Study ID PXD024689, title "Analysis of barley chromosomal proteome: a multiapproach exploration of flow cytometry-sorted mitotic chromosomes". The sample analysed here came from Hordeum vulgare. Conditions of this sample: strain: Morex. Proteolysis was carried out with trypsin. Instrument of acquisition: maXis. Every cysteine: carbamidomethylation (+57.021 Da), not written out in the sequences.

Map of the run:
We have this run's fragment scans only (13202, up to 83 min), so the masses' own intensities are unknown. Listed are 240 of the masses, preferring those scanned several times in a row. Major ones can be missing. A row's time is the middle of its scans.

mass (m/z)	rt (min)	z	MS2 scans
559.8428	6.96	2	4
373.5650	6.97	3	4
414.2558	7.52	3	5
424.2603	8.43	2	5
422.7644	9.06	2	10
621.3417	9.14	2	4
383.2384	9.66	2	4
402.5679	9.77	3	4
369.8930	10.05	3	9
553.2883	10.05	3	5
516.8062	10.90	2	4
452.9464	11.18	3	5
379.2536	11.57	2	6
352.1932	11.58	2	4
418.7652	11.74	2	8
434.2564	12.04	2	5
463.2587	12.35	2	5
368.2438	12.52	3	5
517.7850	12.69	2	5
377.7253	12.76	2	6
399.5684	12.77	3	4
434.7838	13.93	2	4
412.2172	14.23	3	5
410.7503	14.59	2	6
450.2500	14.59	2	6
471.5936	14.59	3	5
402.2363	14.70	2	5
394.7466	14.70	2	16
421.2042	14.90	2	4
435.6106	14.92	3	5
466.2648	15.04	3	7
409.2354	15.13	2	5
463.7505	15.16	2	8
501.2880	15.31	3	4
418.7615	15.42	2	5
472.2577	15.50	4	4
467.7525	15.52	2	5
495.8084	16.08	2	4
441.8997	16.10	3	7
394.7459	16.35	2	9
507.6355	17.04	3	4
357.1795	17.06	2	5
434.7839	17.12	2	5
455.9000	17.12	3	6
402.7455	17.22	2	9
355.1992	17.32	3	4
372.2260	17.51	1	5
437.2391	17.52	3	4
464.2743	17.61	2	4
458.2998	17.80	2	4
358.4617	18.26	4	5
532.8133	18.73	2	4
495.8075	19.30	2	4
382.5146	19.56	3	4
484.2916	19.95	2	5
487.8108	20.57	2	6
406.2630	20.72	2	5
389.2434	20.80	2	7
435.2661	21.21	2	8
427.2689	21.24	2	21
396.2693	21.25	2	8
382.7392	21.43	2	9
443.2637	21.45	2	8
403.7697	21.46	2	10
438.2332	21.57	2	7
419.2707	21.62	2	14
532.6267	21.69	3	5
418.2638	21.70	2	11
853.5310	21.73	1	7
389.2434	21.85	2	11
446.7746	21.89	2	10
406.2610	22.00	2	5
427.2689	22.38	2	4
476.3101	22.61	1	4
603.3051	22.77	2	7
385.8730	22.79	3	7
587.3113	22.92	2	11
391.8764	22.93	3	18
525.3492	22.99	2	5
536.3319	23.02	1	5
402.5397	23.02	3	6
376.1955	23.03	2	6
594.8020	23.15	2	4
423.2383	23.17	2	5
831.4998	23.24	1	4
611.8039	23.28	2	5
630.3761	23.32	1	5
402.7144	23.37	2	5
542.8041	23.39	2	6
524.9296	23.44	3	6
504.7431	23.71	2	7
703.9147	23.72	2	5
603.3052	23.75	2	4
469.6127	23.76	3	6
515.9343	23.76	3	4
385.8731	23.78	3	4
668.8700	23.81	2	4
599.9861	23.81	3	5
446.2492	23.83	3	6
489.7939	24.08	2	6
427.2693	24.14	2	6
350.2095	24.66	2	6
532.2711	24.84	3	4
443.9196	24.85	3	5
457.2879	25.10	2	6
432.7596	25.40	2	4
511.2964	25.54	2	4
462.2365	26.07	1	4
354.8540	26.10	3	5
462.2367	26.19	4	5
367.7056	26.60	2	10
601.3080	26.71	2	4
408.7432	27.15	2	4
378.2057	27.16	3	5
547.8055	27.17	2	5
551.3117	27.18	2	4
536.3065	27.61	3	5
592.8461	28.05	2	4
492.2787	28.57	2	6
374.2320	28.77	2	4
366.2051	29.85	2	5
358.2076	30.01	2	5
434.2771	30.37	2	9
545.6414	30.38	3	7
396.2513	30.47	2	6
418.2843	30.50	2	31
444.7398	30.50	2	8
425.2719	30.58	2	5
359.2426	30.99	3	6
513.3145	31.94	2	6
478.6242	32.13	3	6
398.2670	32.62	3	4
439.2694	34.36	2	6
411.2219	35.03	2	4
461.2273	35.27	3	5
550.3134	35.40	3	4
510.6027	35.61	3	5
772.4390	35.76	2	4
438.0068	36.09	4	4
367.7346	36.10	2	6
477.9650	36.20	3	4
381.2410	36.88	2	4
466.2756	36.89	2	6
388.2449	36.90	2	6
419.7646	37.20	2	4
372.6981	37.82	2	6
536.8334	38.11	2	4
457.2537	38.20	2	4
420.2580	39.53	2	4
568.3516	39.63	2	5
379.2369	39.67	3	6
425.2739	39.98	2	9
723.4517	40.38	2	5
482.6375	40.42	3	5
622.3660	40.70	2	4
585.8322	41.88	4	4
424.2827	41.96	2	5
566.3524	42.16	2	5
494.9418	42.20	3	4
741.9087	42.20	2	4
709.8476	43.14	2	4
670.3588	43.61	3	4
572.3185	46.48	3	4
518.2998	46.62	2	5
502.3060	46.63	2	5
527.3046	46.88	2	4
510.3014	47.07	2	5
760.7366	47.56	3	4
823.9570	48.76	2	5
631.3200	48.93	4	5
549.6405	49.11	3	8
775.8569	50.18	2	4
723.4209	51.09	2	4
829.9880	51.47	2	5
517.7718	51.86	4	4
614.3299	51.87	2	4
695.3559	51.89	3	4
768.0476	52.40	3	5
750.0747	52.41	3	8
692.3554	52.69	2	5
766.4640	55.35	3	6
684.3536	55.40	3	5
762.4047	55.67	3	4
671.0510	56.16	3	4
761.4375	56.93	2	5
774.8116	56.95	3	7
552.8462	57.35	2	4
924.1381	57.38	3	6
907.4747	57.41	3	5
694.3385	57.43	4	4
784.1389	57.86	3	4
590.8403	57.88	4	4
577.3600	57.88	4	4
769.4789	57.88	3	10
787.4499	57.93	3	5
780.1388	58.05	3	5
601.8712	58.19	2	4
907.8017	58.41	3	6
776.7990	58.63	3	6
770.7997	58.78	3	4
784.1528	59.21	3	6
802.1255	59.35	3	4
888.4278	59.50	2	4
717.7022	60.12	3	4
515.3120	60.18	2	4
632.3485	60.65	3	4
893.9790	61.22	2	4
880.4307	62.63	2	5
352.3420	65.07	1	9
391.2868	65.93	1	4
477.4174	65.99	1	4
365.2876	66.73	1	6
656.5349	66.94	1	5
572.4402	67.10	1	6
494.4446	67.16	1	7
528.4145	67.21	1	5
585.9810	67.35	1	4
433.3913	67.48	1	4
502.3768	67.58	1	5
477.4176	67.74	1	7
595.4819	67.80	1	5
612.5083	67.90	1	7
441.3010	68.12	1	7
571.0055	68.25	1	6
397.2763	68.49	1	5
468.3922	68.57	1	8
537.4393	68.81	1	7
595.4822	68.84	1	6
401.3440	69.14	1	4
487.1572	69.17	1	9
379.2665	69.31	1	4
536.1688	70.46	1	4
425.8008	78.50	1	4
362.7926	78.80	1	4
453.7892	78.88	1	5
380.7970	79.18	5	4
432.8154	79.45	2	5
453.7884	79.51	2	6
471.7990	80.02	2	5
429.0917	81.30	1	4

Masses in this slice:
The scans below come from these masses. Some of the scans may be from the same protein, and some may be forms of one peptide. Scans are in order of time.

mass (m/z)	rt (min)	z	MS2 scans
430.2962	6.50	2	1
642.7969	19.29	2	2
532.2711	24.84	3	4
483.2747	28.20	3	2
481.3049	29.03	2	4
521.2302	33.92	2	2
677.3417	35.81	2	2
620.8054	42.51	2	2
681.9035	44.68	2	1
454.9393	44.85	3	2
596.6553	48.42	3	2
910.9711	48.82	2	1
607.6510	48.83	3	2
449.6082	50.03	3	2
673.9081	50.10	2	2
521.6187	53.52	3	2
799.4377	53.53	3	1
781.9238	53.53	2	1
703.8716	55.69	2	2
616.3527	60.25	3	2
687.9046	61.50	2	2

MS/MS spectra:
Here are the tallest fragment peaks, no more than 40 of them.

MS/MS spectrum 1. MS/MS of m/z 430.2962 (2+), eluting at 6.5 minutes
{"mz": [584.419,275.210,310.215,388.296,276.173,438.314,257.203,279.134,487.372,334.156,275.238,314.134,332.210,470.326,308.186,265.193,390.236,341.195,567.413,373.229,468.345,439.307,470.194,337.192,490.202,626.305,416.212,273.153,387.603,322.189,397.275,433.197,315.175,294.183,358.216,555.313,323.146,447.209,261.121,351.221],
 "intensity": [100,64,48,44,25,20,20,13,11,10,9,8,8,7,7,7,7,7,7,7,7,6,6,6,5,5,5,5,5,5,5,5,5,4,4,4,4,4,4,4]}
Matched peaks:
m/z 275.21: y2 +KK
m/z 388.30: y3 +I
m/z 584.42: y5 +PV
m/z 276.17: b2 +FK
m/z 373.23: b3 +P
m/z 310.22: internal PVI
m/z 438.31: internal KPVI
Best hit: FKPVIKK (0.90)
From: Pyrophosphate--fructose 6-phosphate 1-phosphotransferase subunit beta (PFP-BETA, F2EJQ9)

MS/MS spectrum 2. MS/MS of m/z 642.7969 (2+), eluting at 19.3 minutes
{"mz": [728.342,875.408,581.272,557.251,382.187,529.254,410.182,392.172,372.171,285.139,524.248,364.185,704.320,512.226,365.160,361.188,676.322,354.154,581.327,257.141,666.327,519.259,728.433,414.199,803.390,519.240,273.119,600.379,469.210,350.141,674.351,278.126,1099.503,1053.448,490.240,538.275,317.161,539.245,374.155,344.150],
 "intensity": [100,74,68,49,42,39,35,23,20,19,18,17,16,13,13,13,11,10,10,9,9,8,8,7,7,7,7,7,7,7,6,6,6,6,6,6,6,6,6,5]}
Matched peaks:
m/z 361.19: y3 +EGR
m/z 524.25: y4 +Y
m/z 581.27: y5 +G
m/z 728.34: y6 +F
m/z 875.41: y7 +F
m/z 1099.50: y9 +SH
m/z 273.12: b3 +GQS
m/z 410.18: b4 +H
m/z 557.25: b5 +F
m/z 704.32: b6 +F
m/z 1053.45: b9 +GYE
m/z 392.17: b4-H2O
m/z 539.25: b5-H2O
m/z 344.15: b6-NH3^2
m/z 372.17: b7-H2O^2
m/z 382.19: a4
m/z 529.25: a5
m/z 676.32: a6
m/z 257.14: internal HF-CO
m/z 285.14: internal HF
m/z 519.24: internal SHFF
Best hit: GQSHFFGYEGR (0.99)
From: Pyrophosphate--fructose 6-phosphate 1-phosphotransferase subunit beta (PFP-BETA, F2EJQ9)

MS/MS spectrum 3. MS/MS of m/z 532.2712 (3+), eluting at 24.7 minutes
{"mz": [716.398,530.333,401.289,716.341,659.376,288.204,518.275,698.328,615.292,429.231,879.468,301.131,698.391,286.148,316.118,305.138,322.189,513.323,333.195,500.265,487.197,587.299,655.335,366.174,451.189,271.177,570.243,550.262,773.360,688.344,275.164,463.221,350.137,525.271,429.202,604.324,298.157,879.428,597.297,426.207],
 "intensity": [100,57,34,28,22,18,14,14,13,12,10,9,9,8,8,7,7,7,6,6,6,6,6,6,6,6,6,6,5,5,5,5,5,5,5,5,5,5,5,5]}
Matched peaks:
m/z 288.20: y2 +LR
m/z 401.29: y3 +L
m/z 530.33: y4 +E
m/z 659.38: y5 +E
m/z 716.40: y6 +G
m/z 879.47: y7 +Y
m/z 429.23: b3 +KHY
m/z 500.27: b4 +A
m/z 615.29: b5 +D
m/z 716.34: b6 +T
m/z 271.18: y2-NH3
m/z 698.39: y6-H2O
m/z 698.33: b6-H2O
m/z 587.30: a5
m/z 688.34: a6
m/z 301.13: internal HY
m/z 316.12: internal GEE
m/z 350.14: internal YAD
m/z 429.20: internal GEEL
m/z 487.20: internal HYAD
Best hit: KHYADTYGEELLR (0.99)
From: Annexin (F2DAW2)

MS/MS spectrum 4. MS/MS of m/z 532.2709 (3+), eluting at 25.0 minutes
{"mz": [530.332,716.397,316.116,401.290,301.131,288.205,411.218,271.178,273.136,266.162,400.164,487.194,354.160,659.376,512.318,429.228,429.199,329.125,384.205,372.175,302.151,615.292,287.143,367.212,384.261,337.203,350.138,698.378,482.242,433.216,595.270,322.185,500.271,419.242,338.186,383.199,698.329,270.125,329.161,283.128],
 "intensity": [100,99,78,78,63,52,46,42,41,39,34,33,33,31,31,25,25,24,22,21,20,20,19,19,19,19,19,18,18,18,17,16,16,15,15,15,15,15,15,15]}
The same precursor as scan 3 and at about the same time. Shared peaks include scan 3's b3, b5, y2, y3, y4, y5 and y6.
Matched peaks:
m/z 288.21: y2 +LR
m/z 401.29: y3 +L
m/z 530.33: y4 +E
m/z 659.38: y5 +E
m/z 716.40: y6 +G
m/z 266.16: b2 +KH
m/z 429.23: b3 +Y
m/z 615.29: b5 +AD
m/z 271.18: y2-NH3
m/z 384.26: y3-NH3
m/z 512.32: y4-H2O
m/z 482.24: y8-NH3^2
m/z 411.22: b3-H2O
m/z 698.33: b6-H2O
m/z 273.14: internal HY-CO
m/z 301.13: internal HY
m/z 316.12: internal GEE
m/z 350.14: internal YAD
m/z 429.20: internal GEEL
m/z 487.19: internal HYAD
Best hit: KHYADTYGEELLR (0.99)
From: Annexin (F2DAW2)

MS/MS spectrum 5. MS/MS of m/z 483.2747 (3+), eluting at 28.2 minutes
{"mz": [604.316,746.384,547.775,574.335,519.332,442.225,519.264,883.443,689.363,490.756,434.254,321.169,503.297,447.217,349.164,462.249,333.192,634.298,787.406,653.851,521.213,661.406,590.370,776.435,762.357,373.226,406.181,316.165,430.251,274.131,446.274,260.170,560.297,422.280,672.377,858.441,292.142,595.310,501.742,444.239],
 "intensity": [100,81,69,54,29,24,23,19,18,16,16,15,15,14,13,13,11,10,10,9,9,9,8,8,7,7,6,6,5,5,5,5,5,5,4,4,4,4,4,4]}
Matched peaks:
m/z 422.28: y3 +FKK
m/z 519.33: y4 +P
m/z 260.17: y4^2
m/z 590.37: y5 +A
m/z 661.41: y6 +A
m/z 776.44: y7 +D
m/z 430.25: b4
m/z 672.38: b6 +EL
m/z 787.41: b7 +D
m/z 858.44: b8 +A
Best hit: KAMVELDAAPFKK (0.90)
From: Pyrophosphate--fructose 6-phosphate 1-phosphotransferase subunit beta (PFP-BETA, F2EJQ9)

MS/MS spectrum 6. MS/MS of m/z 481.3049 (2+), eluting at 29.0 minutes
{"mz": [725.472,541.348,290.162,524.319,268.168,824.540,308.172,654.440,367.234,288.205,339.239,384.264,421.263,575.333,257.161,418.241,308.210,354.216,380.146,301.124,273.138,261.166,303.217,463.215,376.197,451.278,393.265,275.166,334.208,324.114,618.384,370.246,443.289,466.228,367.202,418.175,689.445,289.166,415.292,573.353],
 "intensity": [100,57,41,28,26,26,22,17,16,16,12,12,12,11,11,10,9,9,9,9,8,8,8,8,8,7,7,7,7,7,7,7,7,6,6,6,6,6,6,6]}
Matched peaks:
m/z 541.35: y5
m/z 654.44: y6 +L
m/z 725.47: y7 +A
m/z 824.54: y8 +V
m/z 308.17: b3 +HVA
m/z 421.26: b4 +L
m/z 575.33: b6 +PG
m/z 257.16: y2-NH3
m/z 370.25: y3-NH3
m/z 524.32: y5-NH3
m/z 290.16: b3-H2O
m/z 393.27: a4
m/z 268.17: internal LPG
m/z 367.23: internal PGLV
Best hit: HVALPGLVR (0.99)
From: Predicted protein (F2DJV2)

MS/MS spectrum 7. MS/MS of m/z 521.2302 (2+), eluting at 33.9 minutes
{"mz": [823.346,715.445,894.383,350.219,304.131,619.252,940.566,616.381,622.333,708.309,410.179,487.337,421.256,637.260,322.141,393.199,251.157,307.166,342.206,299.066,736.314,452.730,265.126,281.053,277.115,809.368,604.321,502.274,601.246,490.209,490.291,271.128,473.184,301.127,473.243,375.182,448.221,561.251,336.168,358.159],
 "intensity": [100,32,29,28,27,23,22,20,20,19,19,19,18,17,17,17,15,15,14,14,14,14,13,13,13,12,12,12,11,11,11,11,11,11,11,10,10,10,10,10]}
Matched peaks:
m/z 736.31: y5
m/z 823.35: y6 +S
m/z 894.38: y7 +A
m/z 708.31: b6
m/z 410.18: b7-H2O^2
m/z 375.18: internal SMR
m/z 490.21: internal SMRD
Best hit: FASMRDEW (0.98)
From: Pyrophosphate--fructose 6-phosphate 1-phosphotransferase subunit beta (PFP-BETA, F2EJQ9)

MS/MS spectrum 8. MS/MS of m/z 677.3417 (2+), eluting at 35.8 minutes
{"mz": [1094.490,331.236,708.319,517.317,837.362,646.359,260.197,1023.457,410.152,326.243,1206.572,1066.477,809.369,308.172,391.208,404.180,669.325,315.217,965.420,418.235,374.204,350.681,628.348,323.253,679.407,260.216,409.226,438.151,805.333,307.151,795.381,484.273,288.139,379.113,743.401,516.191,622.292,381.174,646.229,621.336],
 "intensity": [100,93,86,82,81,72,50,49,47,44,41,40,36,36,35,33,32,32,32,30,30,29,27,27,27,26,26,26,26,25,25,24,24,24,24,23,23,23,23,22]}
Matched peaks:
m/z 260.20: y2 +IK
m/z 331.24: y3 +A
m/z 517.32: y4 +W
m/z 646.36: y5 +E
m/z 708.32: b6
m/z 837.36: b7 +E
m/z 1094.49: b9 +WA
m/z 628.35: y5-H2O
m/z 288.14: b3-H2O
m/z 809.37: a7
Best hit: FASMRDEWAIK (0.95)
From: Pyrophosphate--fructose 6-phosphate 1-phosphotransferase subunit beta (PFP-BETA, F2EJQ9)

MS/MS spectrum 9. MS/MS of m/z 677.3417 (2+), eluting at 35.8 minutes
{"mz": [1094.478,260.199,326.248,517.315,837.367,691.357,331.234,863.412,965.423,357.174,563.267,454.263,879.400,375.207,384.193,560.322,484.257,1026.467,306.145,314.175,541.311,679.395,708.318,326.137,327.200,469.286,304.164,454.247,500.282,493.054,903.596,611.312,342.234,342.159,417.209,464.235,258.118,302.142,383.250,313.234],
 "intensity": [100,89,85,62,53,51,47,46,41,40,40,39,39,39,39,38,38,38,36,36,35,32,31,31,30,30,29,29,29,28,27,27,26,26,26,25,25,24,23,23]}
Same precursor as scan 8 and at about the same time. Recurring here: scan 8's b6, b7, b9, y2, y3 and y4.
Matched peaks:
m/z 260.20: y2 +IK
m/z 331.23: y3 +A
m/z 517.32: y4 +W
m/z 306.15: b3 +FAS
m/z 708.32: b6 +MRD
m/z 837.37: b7 +E
m/z 1094.48: b9 +WA
m/z 500.28: y4-NH3
Best hit: FASMRDEWAIK (0.98)
From: Pyrophosphate--fructose 6-phosphate 1-phosphotransferase subunit beta (PFP-BETA, F2EJQ9)

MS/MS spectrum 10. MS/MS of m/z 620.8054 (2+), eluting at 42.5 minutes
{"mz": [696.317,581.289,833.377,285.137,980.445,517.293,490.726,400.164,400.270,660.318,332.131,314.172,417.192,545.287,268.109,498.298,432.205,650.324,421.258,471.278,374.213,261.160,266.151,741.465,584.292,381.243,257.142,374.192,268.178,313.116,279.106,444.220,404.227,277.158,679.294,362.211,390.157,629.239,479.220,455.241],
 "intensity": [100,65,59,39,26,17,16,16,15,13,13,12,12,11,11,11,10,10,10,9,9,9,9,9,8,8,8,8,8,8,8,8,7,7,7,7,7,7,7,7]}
Matched peaks:
m/z 421.26: y3 +FVR
m/z 581.29: y4 +C
m/z 696.32: y5 +D
m/z 833.38: y6 +H
m/z 417.19: y6^2
m/z 980.45: y7 +F
m/z 490.73: y7^2
m/z 261.16: b2 +LF
m/z 545.29: b4 +FH
m/z 660.32: b5 +D
m/z 404.23: y3-NH3
m/z 679.29: y5-NH3
m/z 517.29: a4
m/z 257.14: internal FH-CO
m/z 285.14: internal FH
m/z 400.16: internal FHD
m/z 432.21: internal FFH
Best hit: LFFHDCFVR (0.99)
From: peroxidase (LOC123429615, A0A8I6WLD6)

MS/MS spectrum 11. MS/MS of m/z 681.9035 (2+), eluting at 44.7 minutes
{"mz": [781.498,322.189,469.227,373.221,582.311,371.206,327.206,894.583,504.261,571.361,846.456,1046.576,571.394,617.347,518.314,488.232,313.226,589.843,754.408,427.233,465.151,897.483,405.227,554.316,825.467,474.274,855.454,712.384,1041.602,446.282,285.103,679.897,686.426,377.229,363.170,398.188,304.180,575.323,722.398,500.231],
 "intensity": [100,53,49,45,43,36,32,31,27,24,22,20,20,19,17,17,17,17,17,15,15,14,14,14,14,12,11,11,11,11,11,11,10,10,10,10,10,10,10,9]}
Matched peaks:
m/z 571.36: y5
m/z 781.50: y7 +PL
m/z 894.58: y8 +L
m/z 589.84: y10^2 +HM[Oxidation]
m/z 322.19: b3 +IAH
m/z 469.23: b4 +M[Oxidation]
m/z 582.31: b5 +L
m/z 304.18: b3-H2O
m/z 405.23: b4-CH4SO
m/z 518.31: b5-CH4SO
m/z 554.32: a5
m/z 398.19: internal HM[Oxidation]L
Best hit: IAHM[Oxidation]LPLPSVLR (0.90)
From: Pyrophosphate--fructose 6-phosphate 1-phosphotransferase subunit beta (PFP-BETA, F2EJQ9)

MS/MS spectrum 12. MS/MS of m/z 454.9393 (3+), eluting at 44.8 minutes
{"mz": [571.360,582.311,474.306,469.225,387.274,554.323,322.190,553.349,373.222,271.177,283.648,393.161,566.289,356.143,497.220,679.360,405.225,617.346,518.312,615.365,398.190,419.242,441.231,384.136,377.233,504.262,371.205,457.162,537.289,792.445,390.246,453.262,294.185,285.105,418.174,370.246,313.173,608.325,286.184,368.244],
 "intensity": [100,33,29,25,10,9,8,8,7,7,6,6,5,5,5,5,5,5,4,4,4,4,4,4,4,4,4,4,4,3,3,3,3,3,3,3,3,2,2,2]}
Same neutral mass as scan 11, in a different charge state and at about the same time. The peaks in common include scan 11's b3, b4, b5 and y5.
Matched peaks:
m/z 387.27: y3 +VLR
m/z 474.31: y4 +S
m/z 571.36: y5 +P
m/z 286.18: y5^2
m/z 322.19: b3 +IAH
m/z 469.23: b4 +M[Oxidation]
m/z 582.31: b5 +L
m/z 679.36: b6 +P
m/z 792.45: b7 +L
m/z 271.18: y2-NH3
m/z 370.25: y3-NH3
m/z 553.35: y5-H2O
m/z 405.23: b4-CH4SO
m/z 518.31: b5-CH4SO
m/z 615.37: b6-CH4SO
m/z 441.23: a4
m/z 285.11: internal HM[Oxidation]
m/z 356.14: internal AHM[Oxidation]
m/z 398.19: internal HM[Oxidation]L
Best hit: IAHM[Oxidation]LPLPSVLR (0.99)
From: Pyrophosphate--fructose 6-phosphate 1-phosphotransferase subunit beta (PFP-BETA, F2EJQ9)

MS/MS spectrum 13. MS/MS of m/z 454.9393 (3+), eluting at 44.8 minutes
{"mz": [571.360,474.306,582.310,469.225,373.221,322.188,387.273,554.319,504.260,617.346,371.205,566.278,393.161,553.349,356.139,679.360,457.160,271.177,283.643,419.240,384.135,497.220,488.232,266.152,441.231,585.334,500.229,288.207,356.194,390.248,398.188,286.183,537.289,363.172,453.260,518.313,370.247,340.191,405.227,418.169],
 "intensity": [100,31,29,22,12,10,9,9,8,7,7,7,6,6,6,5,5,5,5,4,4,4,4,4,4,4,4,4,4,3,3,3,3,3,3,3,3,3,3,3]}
The same precursor as scan 12 and at about the same time. The peaks in common include that scan's b3, b4, b5, b6, y3, y4, y5 and y5^2.
Matched peaks:
m/z 288.21: y2 +LR
m/z 387.27: y3 +V
m/z 474.31: y4 +S
m/z 571.36: y5 +P
m/z 286.18: y5^2
m/z 322.19: b3 +IAH
m/z 469.23: b4 +M[Oxidation]
m/z 582.31: b5 +L
m/z 679.36: b6 +P
m/z 271.18: y2-NH3
m/z 370.25: y3-NH3
m/z 553.35: y5-H2O
m/z 405.23: b4-CH4SO
m/z 518.31: b5-CH4SO
m/z 441.23: a4
m/z 356.14: internal AHM[Oxidation]
m/z 398.19: internal HM[Oxidation]L
Best hit: IAHM[Oxidation]LPLPSVLR (0.99)
From: Pyrophosphate--fructose 6-phosphate 1-phosphotransferase subunit beta (PFP-BETA, F2EJQ9)

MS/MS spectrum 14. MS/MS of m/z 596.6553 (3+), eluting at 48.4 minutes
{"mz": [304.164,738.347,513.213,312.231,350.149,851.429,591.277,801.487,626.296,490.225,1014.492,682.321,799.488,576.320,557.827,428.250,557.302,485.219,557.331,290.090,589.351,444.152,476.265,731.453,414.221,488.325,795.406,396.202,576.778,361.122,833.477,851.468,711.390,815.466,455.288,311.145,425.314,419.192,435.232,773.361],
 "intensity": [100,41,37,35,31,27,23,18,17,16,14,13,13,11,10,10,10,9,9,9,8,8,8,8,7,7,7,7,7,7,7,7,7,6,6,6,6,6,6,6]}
Matched peaks:
m/z 304.16: y2 +ER
m/z 419.19: y3 +D
m/z 490.23: y4 +A
m/z 591.28: y5 +T
m/z 738.35: y6 +F
m/z 851.43: y7 +I
m/z 1014.49: y8 +Y
m/z 682.32: y11^2 +PDH
m/z 795.41: y13^2 +II
m/z 312.23: b3 +VVI
m/z 425.31: b4 +I
m/z 350.15: internal PDH
m/z 513.21: internal PDHY
m/z 626.30: internal PDHYI
m/z 773.36: internal PDHYIF
Best hit: VVIIPDHYIFTADER (0.99)
From: Predicted protein (LOC123401438, F2DK00)

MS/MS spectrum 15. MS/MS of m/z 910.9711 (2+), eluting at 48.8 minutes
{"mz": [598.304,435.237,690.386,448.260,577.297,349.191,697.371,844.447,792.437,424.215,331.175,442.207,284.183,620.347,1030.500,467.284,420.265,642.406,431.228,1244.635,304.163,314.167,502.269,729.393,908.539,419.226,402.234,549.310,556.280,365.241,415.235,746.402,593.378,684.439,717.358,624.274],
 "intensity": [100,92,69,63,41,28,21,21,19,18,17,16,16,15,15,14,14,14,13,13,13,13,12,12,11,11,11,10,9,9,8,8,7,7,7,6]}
Matched peaks:
m/z 435.24: y3 +PYR
m/z 598.30: y4 +Y
m/z 697.37: y5 +V
m/z 844.45: y6 +F
m/z 1030.50: y8 +AD
m/z 1244.64: y10 +LT
m/z 349.19: b3 +GKY
m/z 448.26: b4 +V
m/z 577.30: b5 +E
m/z 690.39: b6 +L
m/z 331.18: b3-H2O
m/z 431.23: b4-NH3
m/z 420.27: a4
m/z 549.31: a5
Best hit: GKYVELTADFVYPYR (0.99)
From: Pyrophosphate--fructose 6-phosphate 1-phosphotransferase subunit beta (PFP-BETA, F2EJQ9)

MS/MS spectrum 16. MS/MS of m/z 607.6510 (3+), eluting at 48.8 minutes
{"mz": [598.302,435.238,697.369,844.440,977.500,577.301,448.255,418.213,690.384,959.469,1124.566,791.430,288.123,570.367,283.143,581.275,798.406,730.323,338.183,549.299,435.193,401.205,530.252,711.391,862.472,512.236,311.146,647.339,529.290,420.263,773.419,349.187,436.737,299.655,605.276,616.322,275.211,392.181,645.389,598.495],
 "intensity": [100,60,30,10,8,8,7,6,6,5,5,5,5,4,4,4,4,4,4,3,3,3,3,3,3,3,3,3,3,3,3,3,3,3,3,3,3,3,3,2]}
Same neutral mass as scan 15, in a different charge state and at about the same time. The peaks in common include that scan's b3, b4, b5, b6, y3, y4, y5 and y6.
Matched peaks:
m/z 338.18: y2 +YR
m/z 435.24: y3 +P
m/z 598.30: y4 +Y
m/z 299.66: y4^2
m/z 697.37: y5 +V
m/z 844.44: y6 +F
m/z 959.47: y7 +D
m/z 349.19: b3 +GKY
m/z 448.26: b4 +V
m/z 577.30: b5 +E
m/z 690.38: b6 +L
m/z 791.43: b7 +T
m/z 862.47: b8 +A
m/z 977.50: b9 +D
m/z 1124.57: b10 +F
m/z 418.21: y3-NH3
m/z 581.28: y4-NH3
m/z 773.42: b7-H2O
m/z 420.26: a4
m/z 288.12: internal TAD
m/z 392.18: internal YVE
m/z 401.21: internal LTAD
m/z 435.19: internal TADF
Best hit: GKYVELTADFVYPYR (0.99)
From: Pyrophosphate--fructose 6-phosphate 1-phosphotransferase subunit beta (PFP-BETA, F2EJQ9)

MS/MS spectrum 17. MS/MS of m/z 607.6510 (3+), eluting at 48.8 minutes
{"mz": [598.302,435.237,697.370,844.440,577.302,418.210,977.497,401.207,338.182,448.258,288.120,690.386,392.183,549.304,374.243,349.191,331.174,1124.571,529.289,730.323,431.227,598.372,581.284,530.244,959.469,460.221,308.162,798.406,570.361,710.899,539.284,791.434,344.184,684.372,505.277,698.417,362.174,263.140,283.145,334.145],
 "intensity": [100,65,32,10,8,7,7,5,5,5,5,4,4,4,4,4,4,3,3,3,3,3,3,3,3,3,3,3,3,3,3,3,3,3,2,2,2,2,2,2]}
The same precursor as scan 16 and at about the same time. Recurring here: scan 16's b9, b10, y2, y3, y4, y5, y6 and y7.
Matched peaks:
m/z 338.18: y2 +YR
m/z 435.24: y3 +P
m/z 598.30: y4 +Y
m/z 697.37: y5 +V
m/z 844.44: y6 +F
m/z 959.47: y7 +D
m/z 349.19: b3 +GKY
m/z 448.26: b4 +V
m/z 577.30: b5 +E
m/z 690.39: b6 +L
m/z 791.43: b7 +T
m/z 977.50: b9 +AD
m/z 1124.57: b10 +F
m/z 418.21: y3-NH3
m/z 431.23: b4-NH3
m/z 549.30: a5
m/z 263.14: internal YV
m/z 288.12: internal TAD
m/z 344.18: internal ELT
m/z 362.17: internal DFV
m/z 392.18: internal YVE
m/z 401.21: internal LTAD
Best hit: GKYVELTADFVYPYR (0.99)
From: Pyrophosphate--fructose 6-phosphate 1-phosphotransferase subunit beta (PFP-BETA, F2EJQ9)

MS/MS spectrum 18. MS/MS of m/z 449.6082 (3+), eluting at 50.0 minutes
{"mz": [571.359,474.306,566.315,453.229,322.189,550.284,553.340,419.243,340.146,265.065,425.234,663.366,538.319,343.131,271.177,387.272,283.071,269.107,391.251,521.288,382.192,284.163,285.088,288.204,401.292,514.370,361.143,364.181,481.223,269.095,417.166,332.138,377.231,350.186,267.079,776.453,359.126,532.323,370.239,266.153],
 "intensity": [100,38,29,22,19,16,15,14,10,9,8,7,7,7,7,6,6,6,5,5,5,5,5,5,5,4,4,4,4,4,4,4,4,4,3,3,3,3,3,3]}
Against scan 11, this peptide measures about 15.99 Da lighter. The peaks in common include that scan's b3 and y5. Moved by the same mass: that scan's b4 to 453.23, b5 to 566.32.
Matched peaks:
m/z 288.20: y2 +LR
m/z 387.27: y3 +V
m/z 474.31: y4 +S
m/z 571.36: y5 +P
m/z 391.25: y7^2 +PL
m/z 322.19: b3 +IAH
m/z 453.23: b4 +M
m/z 566.32: b5 +L
m/z 663.37: b6 +P
m/z 776.45: b7 +L
m/z 271.18: y2-NH3
m/z 425.23: a4
m/z 538.32: a5
m/z 266.15: internal PSV-H2O
m/z 269.11: internal HM
m/z 284.16: internal PSV
m/z 340.15: internal AHM
m/z 382.19: internal HML
Best hit: IAHMLPLPSVLR (0.99)
From: Pyrophosphate--fructose 6-phosphate 1-phosphotransferase subunit beta (PFP-BETA, F2EJQ9)

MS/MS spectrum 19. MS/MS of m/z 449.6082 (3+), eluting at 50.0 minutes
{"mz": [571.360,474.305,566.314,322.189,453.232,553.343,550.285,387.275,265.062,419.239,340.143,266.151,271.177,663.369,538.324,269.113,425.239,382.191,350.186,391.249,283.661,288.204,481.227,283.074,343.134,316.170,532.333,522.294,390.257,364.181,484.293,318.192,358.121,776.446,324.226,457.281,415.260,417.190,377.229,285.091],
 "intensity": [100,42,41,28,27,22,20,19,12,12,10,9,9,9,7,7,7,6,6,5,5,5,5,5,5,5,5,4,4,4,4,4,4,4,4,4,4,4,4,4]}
Same precursor as scan 18 and at about the same time. Recurring here: scan 18's b5, b6, b7, y2, y3, y4, y5 and y7^2.
Matched peaks:
m/z 288.20: y2 +LR
m/z 387.28: y3 +V
m/z 474.31: y4 +S
m/z 571.36: y5 +P
m/z 391.25: y7^2 +PL
m/z 322.19: b3 +IAH
m/z 453.23: b4 +M
m/z 566.31: b5 +L
m/z 283.66: b5^2
m/z 663.37: b6 +P
m/z 776.45: b7 +L
m/z 271.18: y2-NH3
m/z 457.28: y4-NH3
m/z 553.34: y5-H2O
m/z 340.14: internal AHM
m/z 382.19: internal HML
Best hit: IAHMLPLPSVLR (0.99)
From: Pyrophosphate--fructose 6-phosphate 1-phosphotransferase subunit beta (PFP-BETA, F2EJQ9)

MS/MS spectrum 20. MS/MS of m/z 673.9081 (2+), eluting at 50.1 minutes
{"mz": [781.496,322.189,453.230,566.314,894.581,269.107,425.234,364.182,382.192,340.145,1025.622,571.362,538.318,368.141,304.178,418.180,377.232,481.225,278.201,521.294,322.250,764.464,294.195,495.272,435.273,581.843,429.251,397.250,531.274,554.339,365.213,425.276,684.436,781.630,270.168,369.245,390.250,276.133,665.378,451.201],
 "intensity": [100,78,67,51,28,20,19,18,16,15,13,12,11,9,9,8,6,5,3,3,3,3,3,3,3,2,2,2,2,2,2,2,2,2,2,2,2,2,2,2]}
The same neutral mass as scan 18, in a different charge state and at about the same time. The peaks in common include that scan's b3, b4, b5 and y5.
Matched peaks:
m/z 571.36: y5
m/z 684.44: y6 +L
m/z 781.50: y7 +P
m/z 894.58: y8 +L
m/z 1025.62: y9 +M
m/z 581.84: y10^2 +H
m/z 322.19: b3 +IAH
m/z 453.23: b4 +M
m/z 566.31: b5 +L
m/z 764.46: y7-NH3
m/z 304.18: b3-H2O
m/z 294.20: a3
m/z 425.23: a4
m/z 538.32: a5
m/z 269.11: internal HM
m/z 340.15: internal AHM
m/z 382.19: internal HML
Best hit: IAHMLPLPSVLR (0.99)
From: Pyrophosphate--fructose 6-phosphate 1-phosphotransferase subunit beta (PFP-BETA, F2EJQ9)

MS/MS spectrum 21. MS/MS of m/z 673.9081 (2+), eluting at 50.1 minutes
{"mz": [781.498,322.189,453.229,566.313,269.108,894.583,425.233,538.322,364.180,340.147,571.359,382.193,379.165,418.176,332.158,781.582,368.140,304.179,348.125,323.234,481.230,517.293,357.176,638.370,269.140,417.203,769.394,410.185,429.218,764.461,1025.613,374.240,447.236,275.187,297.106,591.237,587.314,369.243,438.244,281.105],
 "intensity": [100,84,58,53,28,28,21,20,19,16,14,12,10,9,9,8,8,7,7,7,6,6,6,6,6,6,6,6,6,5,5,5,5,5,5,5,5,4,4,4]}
The same precursor as scan 20 and at about the same time. Shared peaks include scan 20's b3, b4, b5, y5, y7, y8 and y9.
Matched peaks:
m/z 571.36: y5
m/z 781.50: y7 +PL
m/z 894.58: y8 +L
m/z 1025.61: y9 +M
m/z 322.19: b3 +IAH
m/z 453.23: b4 +M
m/z 566.31: b5 +L
m/z 764.46: y7-NH3
m/z 304.18: b3-H2O
m/z 425.23: a4
m/z 538.32: a5
m/z 269.11: internal HM
m/z 340.15: internal AHM
m/z 382.19: internal HML
Best hit: IAHMLPLPSVLR (0.90)
From: Pyrophosphate--fructose 6-phosphate 1-phosphotransferase subunit beta (PFP-BETA, F2EJQ9)

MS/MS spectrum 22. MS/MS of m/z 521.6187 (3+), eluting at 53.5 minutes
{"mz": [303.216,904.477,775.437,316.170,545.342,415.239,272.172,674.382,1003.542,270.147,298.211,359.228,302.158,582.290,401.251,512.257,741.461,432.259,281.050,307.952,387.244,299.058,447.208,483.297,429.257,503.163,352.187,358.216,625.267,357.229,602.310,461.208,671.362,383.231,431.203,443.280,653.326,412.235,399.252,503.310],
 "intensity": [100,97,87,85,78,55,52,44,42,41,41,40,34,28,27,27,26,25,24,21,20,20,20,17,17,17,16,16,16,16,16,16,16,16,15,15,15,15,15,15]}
Matched peaks:
m/z 303.22: y2 +KR
m/z 432.26: y3 +E
m/z 545.34: y4 +L
m/z 674.38: y5 +E
m/z 775.44: y6 +T
m/z 904.48: y7 +E
m/z 1003.54: y8 +V
m/z 358.22: b3 +MLI
m/z 429.26: b4 +A
m/z 316.17: internal IAM
m/z 415.24: internal IAMV
m/z 461.21: internal MVET
Best hit: MLIAMVETELEKR (0.99)
From: Pyrophosphate--fructose 6-phosphate 1-phosphotransferase subunit beta (PFP-BETA, F2EJQ9)

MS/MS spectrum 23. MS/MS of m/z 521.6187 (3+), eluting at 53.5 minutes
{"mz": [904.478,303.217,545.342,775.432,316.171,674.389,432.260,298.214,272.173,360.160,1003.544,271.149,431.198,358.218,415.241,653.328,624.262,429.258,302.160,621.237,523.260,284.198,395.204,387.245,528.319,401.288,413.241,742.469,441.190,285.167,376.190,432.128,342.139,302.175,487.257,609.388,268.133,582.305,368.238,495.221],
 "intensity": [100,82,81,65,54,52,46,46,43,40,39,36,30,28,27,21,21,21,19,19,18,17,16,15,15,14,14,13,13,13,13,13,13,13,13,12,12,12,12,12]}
Same precursor as scan 22 and at about the same time. Recurring here: scan 22's b4, y2, y3, y4, y5, y6, y7 and y8.
Matched peaks:
m/z 303.22: y2 +KR
m/z 432.26: y3 +E
m/z 545.34: y4 +L
m/z 674.39: y5 +E
m/z 775.43: y6 +T
m/z 904.48: y7 +E
m/z 1003.54: y8 +V
m/z 358.22: b3 +MLI
m/z 429.26: b4 +A
m/z 528.32: y4-NH3
m/z 298.21: internal LIA
m/z 316.17: internal IAM
m/z 360.16: internal MVE
m/z 415.24: internal IAMV
m/z 431.20: internal AMVE
Best hit: MLIAMVETELEKR (0.99)
From: Pyrophosphate--fructose 6-phosphate 1-phosphotransferase subunit beta (PFP-BETA, F2EJQ9)

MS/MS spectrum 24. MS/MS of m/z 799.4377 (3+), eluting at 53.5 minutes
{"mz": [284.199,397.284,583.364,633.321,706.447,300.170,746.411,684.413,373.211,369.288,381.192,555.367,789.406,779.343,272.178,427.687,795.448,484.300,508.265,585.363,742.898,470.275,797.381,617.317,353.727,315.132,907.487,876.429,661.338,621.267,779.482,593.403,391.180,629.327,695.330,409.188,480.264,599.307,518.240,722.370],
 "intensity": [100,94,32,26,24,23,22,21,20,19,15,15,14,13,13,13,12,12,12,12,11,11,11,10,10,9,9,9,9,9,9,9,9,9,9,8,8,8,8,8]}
Matched peaks:
m/z 633.32: y6
m/z 746.41: y7 +L
m/z 742.90: y14^2
m/z 284.20: b3 +AVI
m/z 397.28: b4 +L
m/z 583.36: b5 +W
m/z 684.41: b6 +T
m/z 779.48: b7-H2O
m/z 369.29: a4
m/z 555.37: a5
m/z 272.18: internal LW-CO
m/z 300.17: internal LW
m/z 315.13: internal ANE
Best hit: AVILWTLDPAERDAVLANETAK (0.90)
From: Annexin (F2DAW2)

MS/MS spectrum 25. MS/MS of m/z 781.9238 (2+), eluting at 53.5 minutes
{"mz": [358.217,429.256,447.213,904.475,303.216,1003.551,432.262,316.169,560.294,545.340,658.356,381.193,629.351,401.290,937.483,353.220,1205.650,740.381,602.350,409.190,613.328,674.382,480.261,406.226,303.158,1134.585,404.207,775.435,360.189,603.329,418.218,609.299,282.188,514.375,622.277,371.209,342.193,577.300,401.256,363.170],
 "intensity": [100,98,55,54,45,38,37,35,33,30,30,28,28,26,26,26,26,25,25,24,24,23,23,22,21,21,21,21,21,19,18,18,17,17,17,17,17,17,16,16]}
Same neutral mass as scan 22, at another charge and at about the same time. Shared peaks include that scan's b4, y2, y3, y4, y5, y6, y7 and y8.
Matched peaks:
m/z 303.22: y2 +KR
m/z 432.26: y3 +E
m/z 545.34: y4 +L
m/z 674.38: y5 +E
m/z 775.44: y6 +T
m/z 904.48: y7 +E
m/z 1003.55: y8 +V
m/z 1134.59: y9 +M
m/z 358.22: b3 +MLI
m/z 429.26: b4 +A
m/z 560.29: b5 +M
m/z 316.17: internal IAM
Best hit: MLIAMVETELEKR (0.99)
From: Pyrophosphate--fructose 6-phosphate 1-phosphotransferase subunit beta (PFP-BETA, F2EJQ9)

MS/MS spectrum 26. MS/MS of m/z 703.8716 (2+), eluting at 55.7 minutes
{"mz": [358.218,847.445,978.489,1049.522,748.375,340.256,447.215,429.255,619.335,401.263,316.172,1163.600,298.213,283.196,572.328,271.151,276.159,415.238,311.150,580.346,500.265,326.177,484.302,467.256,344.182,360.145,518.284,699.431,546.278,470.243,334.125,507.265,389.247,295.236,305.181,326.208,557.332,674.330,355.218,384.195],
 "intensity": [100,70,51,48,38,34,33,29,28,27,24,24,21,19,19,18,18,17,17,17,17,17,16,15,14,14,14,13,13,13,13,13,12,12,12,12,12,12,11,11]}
Relative to scan 25, the neutral mass is about 156.10 Da lighter. Shared peaks include scan 25's b3 and b4. Moved by the same mass: scan 25's y3 to 276.16 (y2 here), y5 to 518.28 (y4 here), y6 to 619.34 (y5 here), y7 to 748.38 (y6 here), y8 to 847.45 (y7 here).
Matched peaks:
m/z 276.16: y2 +EK
m/z 518.28: y4 +EL
m/z 619.34: y5 +T
m/z 748.38: y6 +E
m/z 847.45: y7 +V
m/z 978.49: y8 +M
m/z 1049.52: y9 +A
m/z 358.22: b3 +MLI
m/z 429.26: b4 +A
m/z 401.26: a4
m/z 298.21: internal LIA
m/z 316.17: internal IAM
m/z 344.18: internal TEL
m/z 360.15: internal ETE
m/z 415.24: internal IAMV
Best hit: MLIAMVETELEK (0.99)
From: Pyrophosphate--fructose 6-phosphate 1-phosphotransferase subunit beta (PFP-BETA, F2EJQ9)

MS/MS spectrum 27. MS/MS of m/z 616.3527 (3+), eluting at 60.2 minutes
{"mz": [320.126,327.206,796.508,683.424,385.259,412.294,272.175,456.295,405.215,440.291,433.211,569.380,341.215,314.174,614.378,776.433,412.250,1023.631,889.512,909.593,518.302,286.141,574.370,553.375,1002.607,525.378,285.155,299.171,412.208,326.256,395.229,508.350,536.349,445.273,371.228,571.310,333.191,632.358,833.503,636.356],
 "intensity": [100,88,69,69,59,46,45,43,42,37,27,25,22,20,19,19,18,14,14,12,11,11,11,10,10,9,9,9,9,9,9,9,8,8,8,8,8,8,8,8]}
Matched peaks:
m/z 333.19: y3 +TGR
m/z 574.37: y5 +KL
m/z 776.43: y7 +SD
m/z 889.51: y8 +I
m/z 1002.61: y9 +I
m/z 320.13: b3 +FGD
m/z 433.21: b4 +I
m/z 405.22: a4
Best hit: FGDILEAVIISDKLTGR (0.90)
From: Uncharacterized protein (LOC123448943, M0W973)

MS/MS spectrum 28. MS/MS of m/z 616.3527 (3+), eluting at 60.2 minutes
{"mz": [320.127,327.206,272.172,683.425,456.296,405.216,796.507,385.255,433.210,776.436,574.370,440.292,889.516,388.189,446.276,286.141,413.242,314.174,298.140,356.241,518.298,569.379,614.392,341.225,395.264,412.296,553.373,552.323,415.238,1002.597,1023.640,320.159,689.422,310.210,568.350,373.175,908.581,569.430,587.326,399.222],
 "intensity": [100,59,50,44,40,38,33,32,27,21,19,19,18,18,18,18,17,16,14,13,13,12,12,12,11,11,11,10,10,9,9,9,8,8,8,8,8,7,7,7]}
Same precursor as scan 27 and at about the same time. Recurring here: scan 27's b3, b4, y5, y7, y8 and y9.
Matched peaks:
m/z 446.28: y4
m/z 574.37: y5 +K
m/z 776.44: y7 +SD
m/z 889.52: y8 +I
m/z 1002.60: y9 +I
m/z 320.13: b3 +FGD
m/z 433.21: b4 +I
m/z 405.22: a4
m/z 286.14: internal GDI
m/z 314.17: internal LEA
m/z 413.24: internal LEAV
Best hit: FGDILEAVIISDKLTGR (0.90)
From: Uncharacterized protein (LOC123448943, M0W973)

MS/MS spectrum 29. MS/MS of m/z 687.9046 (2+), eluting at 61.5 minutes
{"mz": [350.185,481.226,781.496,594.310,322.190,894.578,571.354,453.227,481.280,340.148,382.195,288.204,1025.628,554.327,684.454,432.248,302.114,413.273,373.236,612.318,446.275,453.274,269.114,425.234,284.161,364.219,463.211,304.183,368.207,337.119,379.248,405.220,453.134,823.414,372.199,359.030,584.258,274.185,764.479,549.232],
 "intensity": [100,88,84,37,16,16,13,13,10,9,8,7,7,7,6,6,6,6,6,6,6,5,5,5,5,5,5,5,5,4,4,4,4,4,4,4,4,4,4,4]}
Matched peaks:
m/z 288.20: y2 +LR
m/z 571.35: y5 +PSV
m/z 781.50: y7 +PL
m/z 894.58: y8 +L
m/z 1025.63: y9 +M
m/z 350.19: b3 +[Formyl]-IAH
m/z 481.23: b4 +M
m/z 594.31: b5 +L
m/z 554.33: y5-NH3
m/z 764.48: y7-NH3
m/z 463.21: b4-H2O
m/z 322.19: a3
m/z 453.23: a4
m/z 284.16: internal PSV
m/z 340.15: internal AHM
m/z 382.20: internal HML
Best hit: [Formyl]-IAHMLPLPSVLR (0.35)
From: Pyrophosphate--fructose 6-phosphate 1-phosphotransferase subunit beta (PFP-BETA, F2EJQ9), if the peptide is right

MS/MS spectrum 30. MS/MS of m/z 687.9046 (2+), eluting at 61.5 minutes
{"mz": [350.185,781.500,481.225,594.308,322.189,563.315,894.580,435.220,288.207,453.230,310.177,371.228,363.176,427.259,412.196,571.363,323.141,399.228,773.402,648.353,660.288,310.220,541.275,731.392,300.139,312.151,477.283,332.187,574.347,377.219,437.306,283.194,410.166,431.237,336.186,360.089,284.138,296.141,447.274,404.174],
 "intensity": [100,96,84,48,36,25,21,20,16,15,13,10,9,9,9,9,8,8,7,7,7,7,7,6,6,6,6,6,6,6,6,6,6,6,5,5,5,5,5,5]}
Matched peaks:
m/z 288.21: y2 +LR
m/z 571.36: y5 +PSV
m/z 781.50: y7 +PL
m/z 894.58: y8 +L
m/z 350.19: b3 +[Formyl]-IAH
m/z 481.23: b4 +M
m/z 594.31: b5 +L
m/z 322.19: a3
m/z 453.23: a4
Best hit: [Formyl]-IAHMLPLPSVLR (0.35)
From: Pyrophosphate--fructose 6-phosphate 1-phosphotransferase subunit beta (PFP-BETA, F2EJQ9), if the peptide is right

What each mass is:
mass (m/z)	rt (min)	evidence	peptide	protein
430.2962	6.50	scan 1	FKPVIKK	PFP-BETA
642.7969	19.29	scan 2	GQSHFFGYEGR	PFP-BETA
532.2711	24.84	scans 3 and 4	KHYADTYGEELLR	Annexin (F2DAW2)
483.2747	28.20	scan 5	KAMVELDAAPFKK	PFP-BETA
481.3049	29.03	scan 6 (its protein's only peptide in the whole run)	HVALPGLVR	Predicted protein (F2DJV2) (rests on one peptide)
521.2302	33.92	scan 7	FASMRDEW	PFP-BETA
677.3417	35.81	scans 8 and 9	FASMRDEWAIK	PFP-BETA
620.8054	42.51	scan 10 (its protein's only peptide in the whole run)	LFFHDCFVR	peroxidase (A0A8I6WLD6) (rests on one peptide)
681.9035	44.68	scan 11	IAHM[Oxidation]LPLPSVLR	PFP-BETA
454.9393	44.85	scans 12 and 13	IAHM[Oxidation]LPLPSVLR	PFP-BETA
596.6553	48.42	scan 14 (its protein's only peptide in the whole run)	VVIIPDHYIFTADER	Predicted protein (F2DK00) (rests on one peptide)
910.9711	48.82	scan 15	GKYVELTADFVYPYR	PFP-BETA
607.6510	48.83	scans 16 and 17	GKYVELTADFVYPYR	PFP-BETA
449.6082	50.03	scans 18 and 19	IAHMLPLPSVLR	PFP-BETA
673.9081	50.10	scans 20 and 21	IAHMLPLPSVLR	PFP-BETA
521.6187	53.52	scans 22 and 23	MLIAMVETELEKR	PFP-BETA
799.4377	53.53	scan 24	AVILWTLDPAERDAVLANETAK	Annexin (F2DAW2)
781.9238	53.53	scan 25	MLIAMVETELEKR	PFP-BETA
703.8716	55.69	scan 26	MLIAMVETELEK	PFP-BETA
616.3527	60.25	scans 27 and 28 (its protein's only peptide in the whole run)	FGDILEAVIISDKLTGR	Uncharacterized protein (M0W973) (rests on one peptide)
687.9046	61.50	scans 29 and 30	[Formyl]-IAHMLPLPSVLR (only a guess)	PFP-BETA, if the peptide is right

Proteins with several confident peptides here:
- Scans 1, 2, 5, 7, 8, 9, 11, 12, 13, 15, 16, 17, 18, 19, 20, 21, 22, 23, 25 and 26: 9 peptides of Pyrophosphate--fructose 6-phosphate 1-phosphotransferase subunit beta (PFP-BETA, F2EJQ9). These scans cover residues 31-42, 136-150, 402-414, 426-436 and 500-529 of its 560 residues. Scans 29 and 30 may belong here too.
- Scans 3, 4 and 24: 2 peptides of Annexin (F2DAW2). These scans cover residues 51-63 and 76-97 of its 314 residues.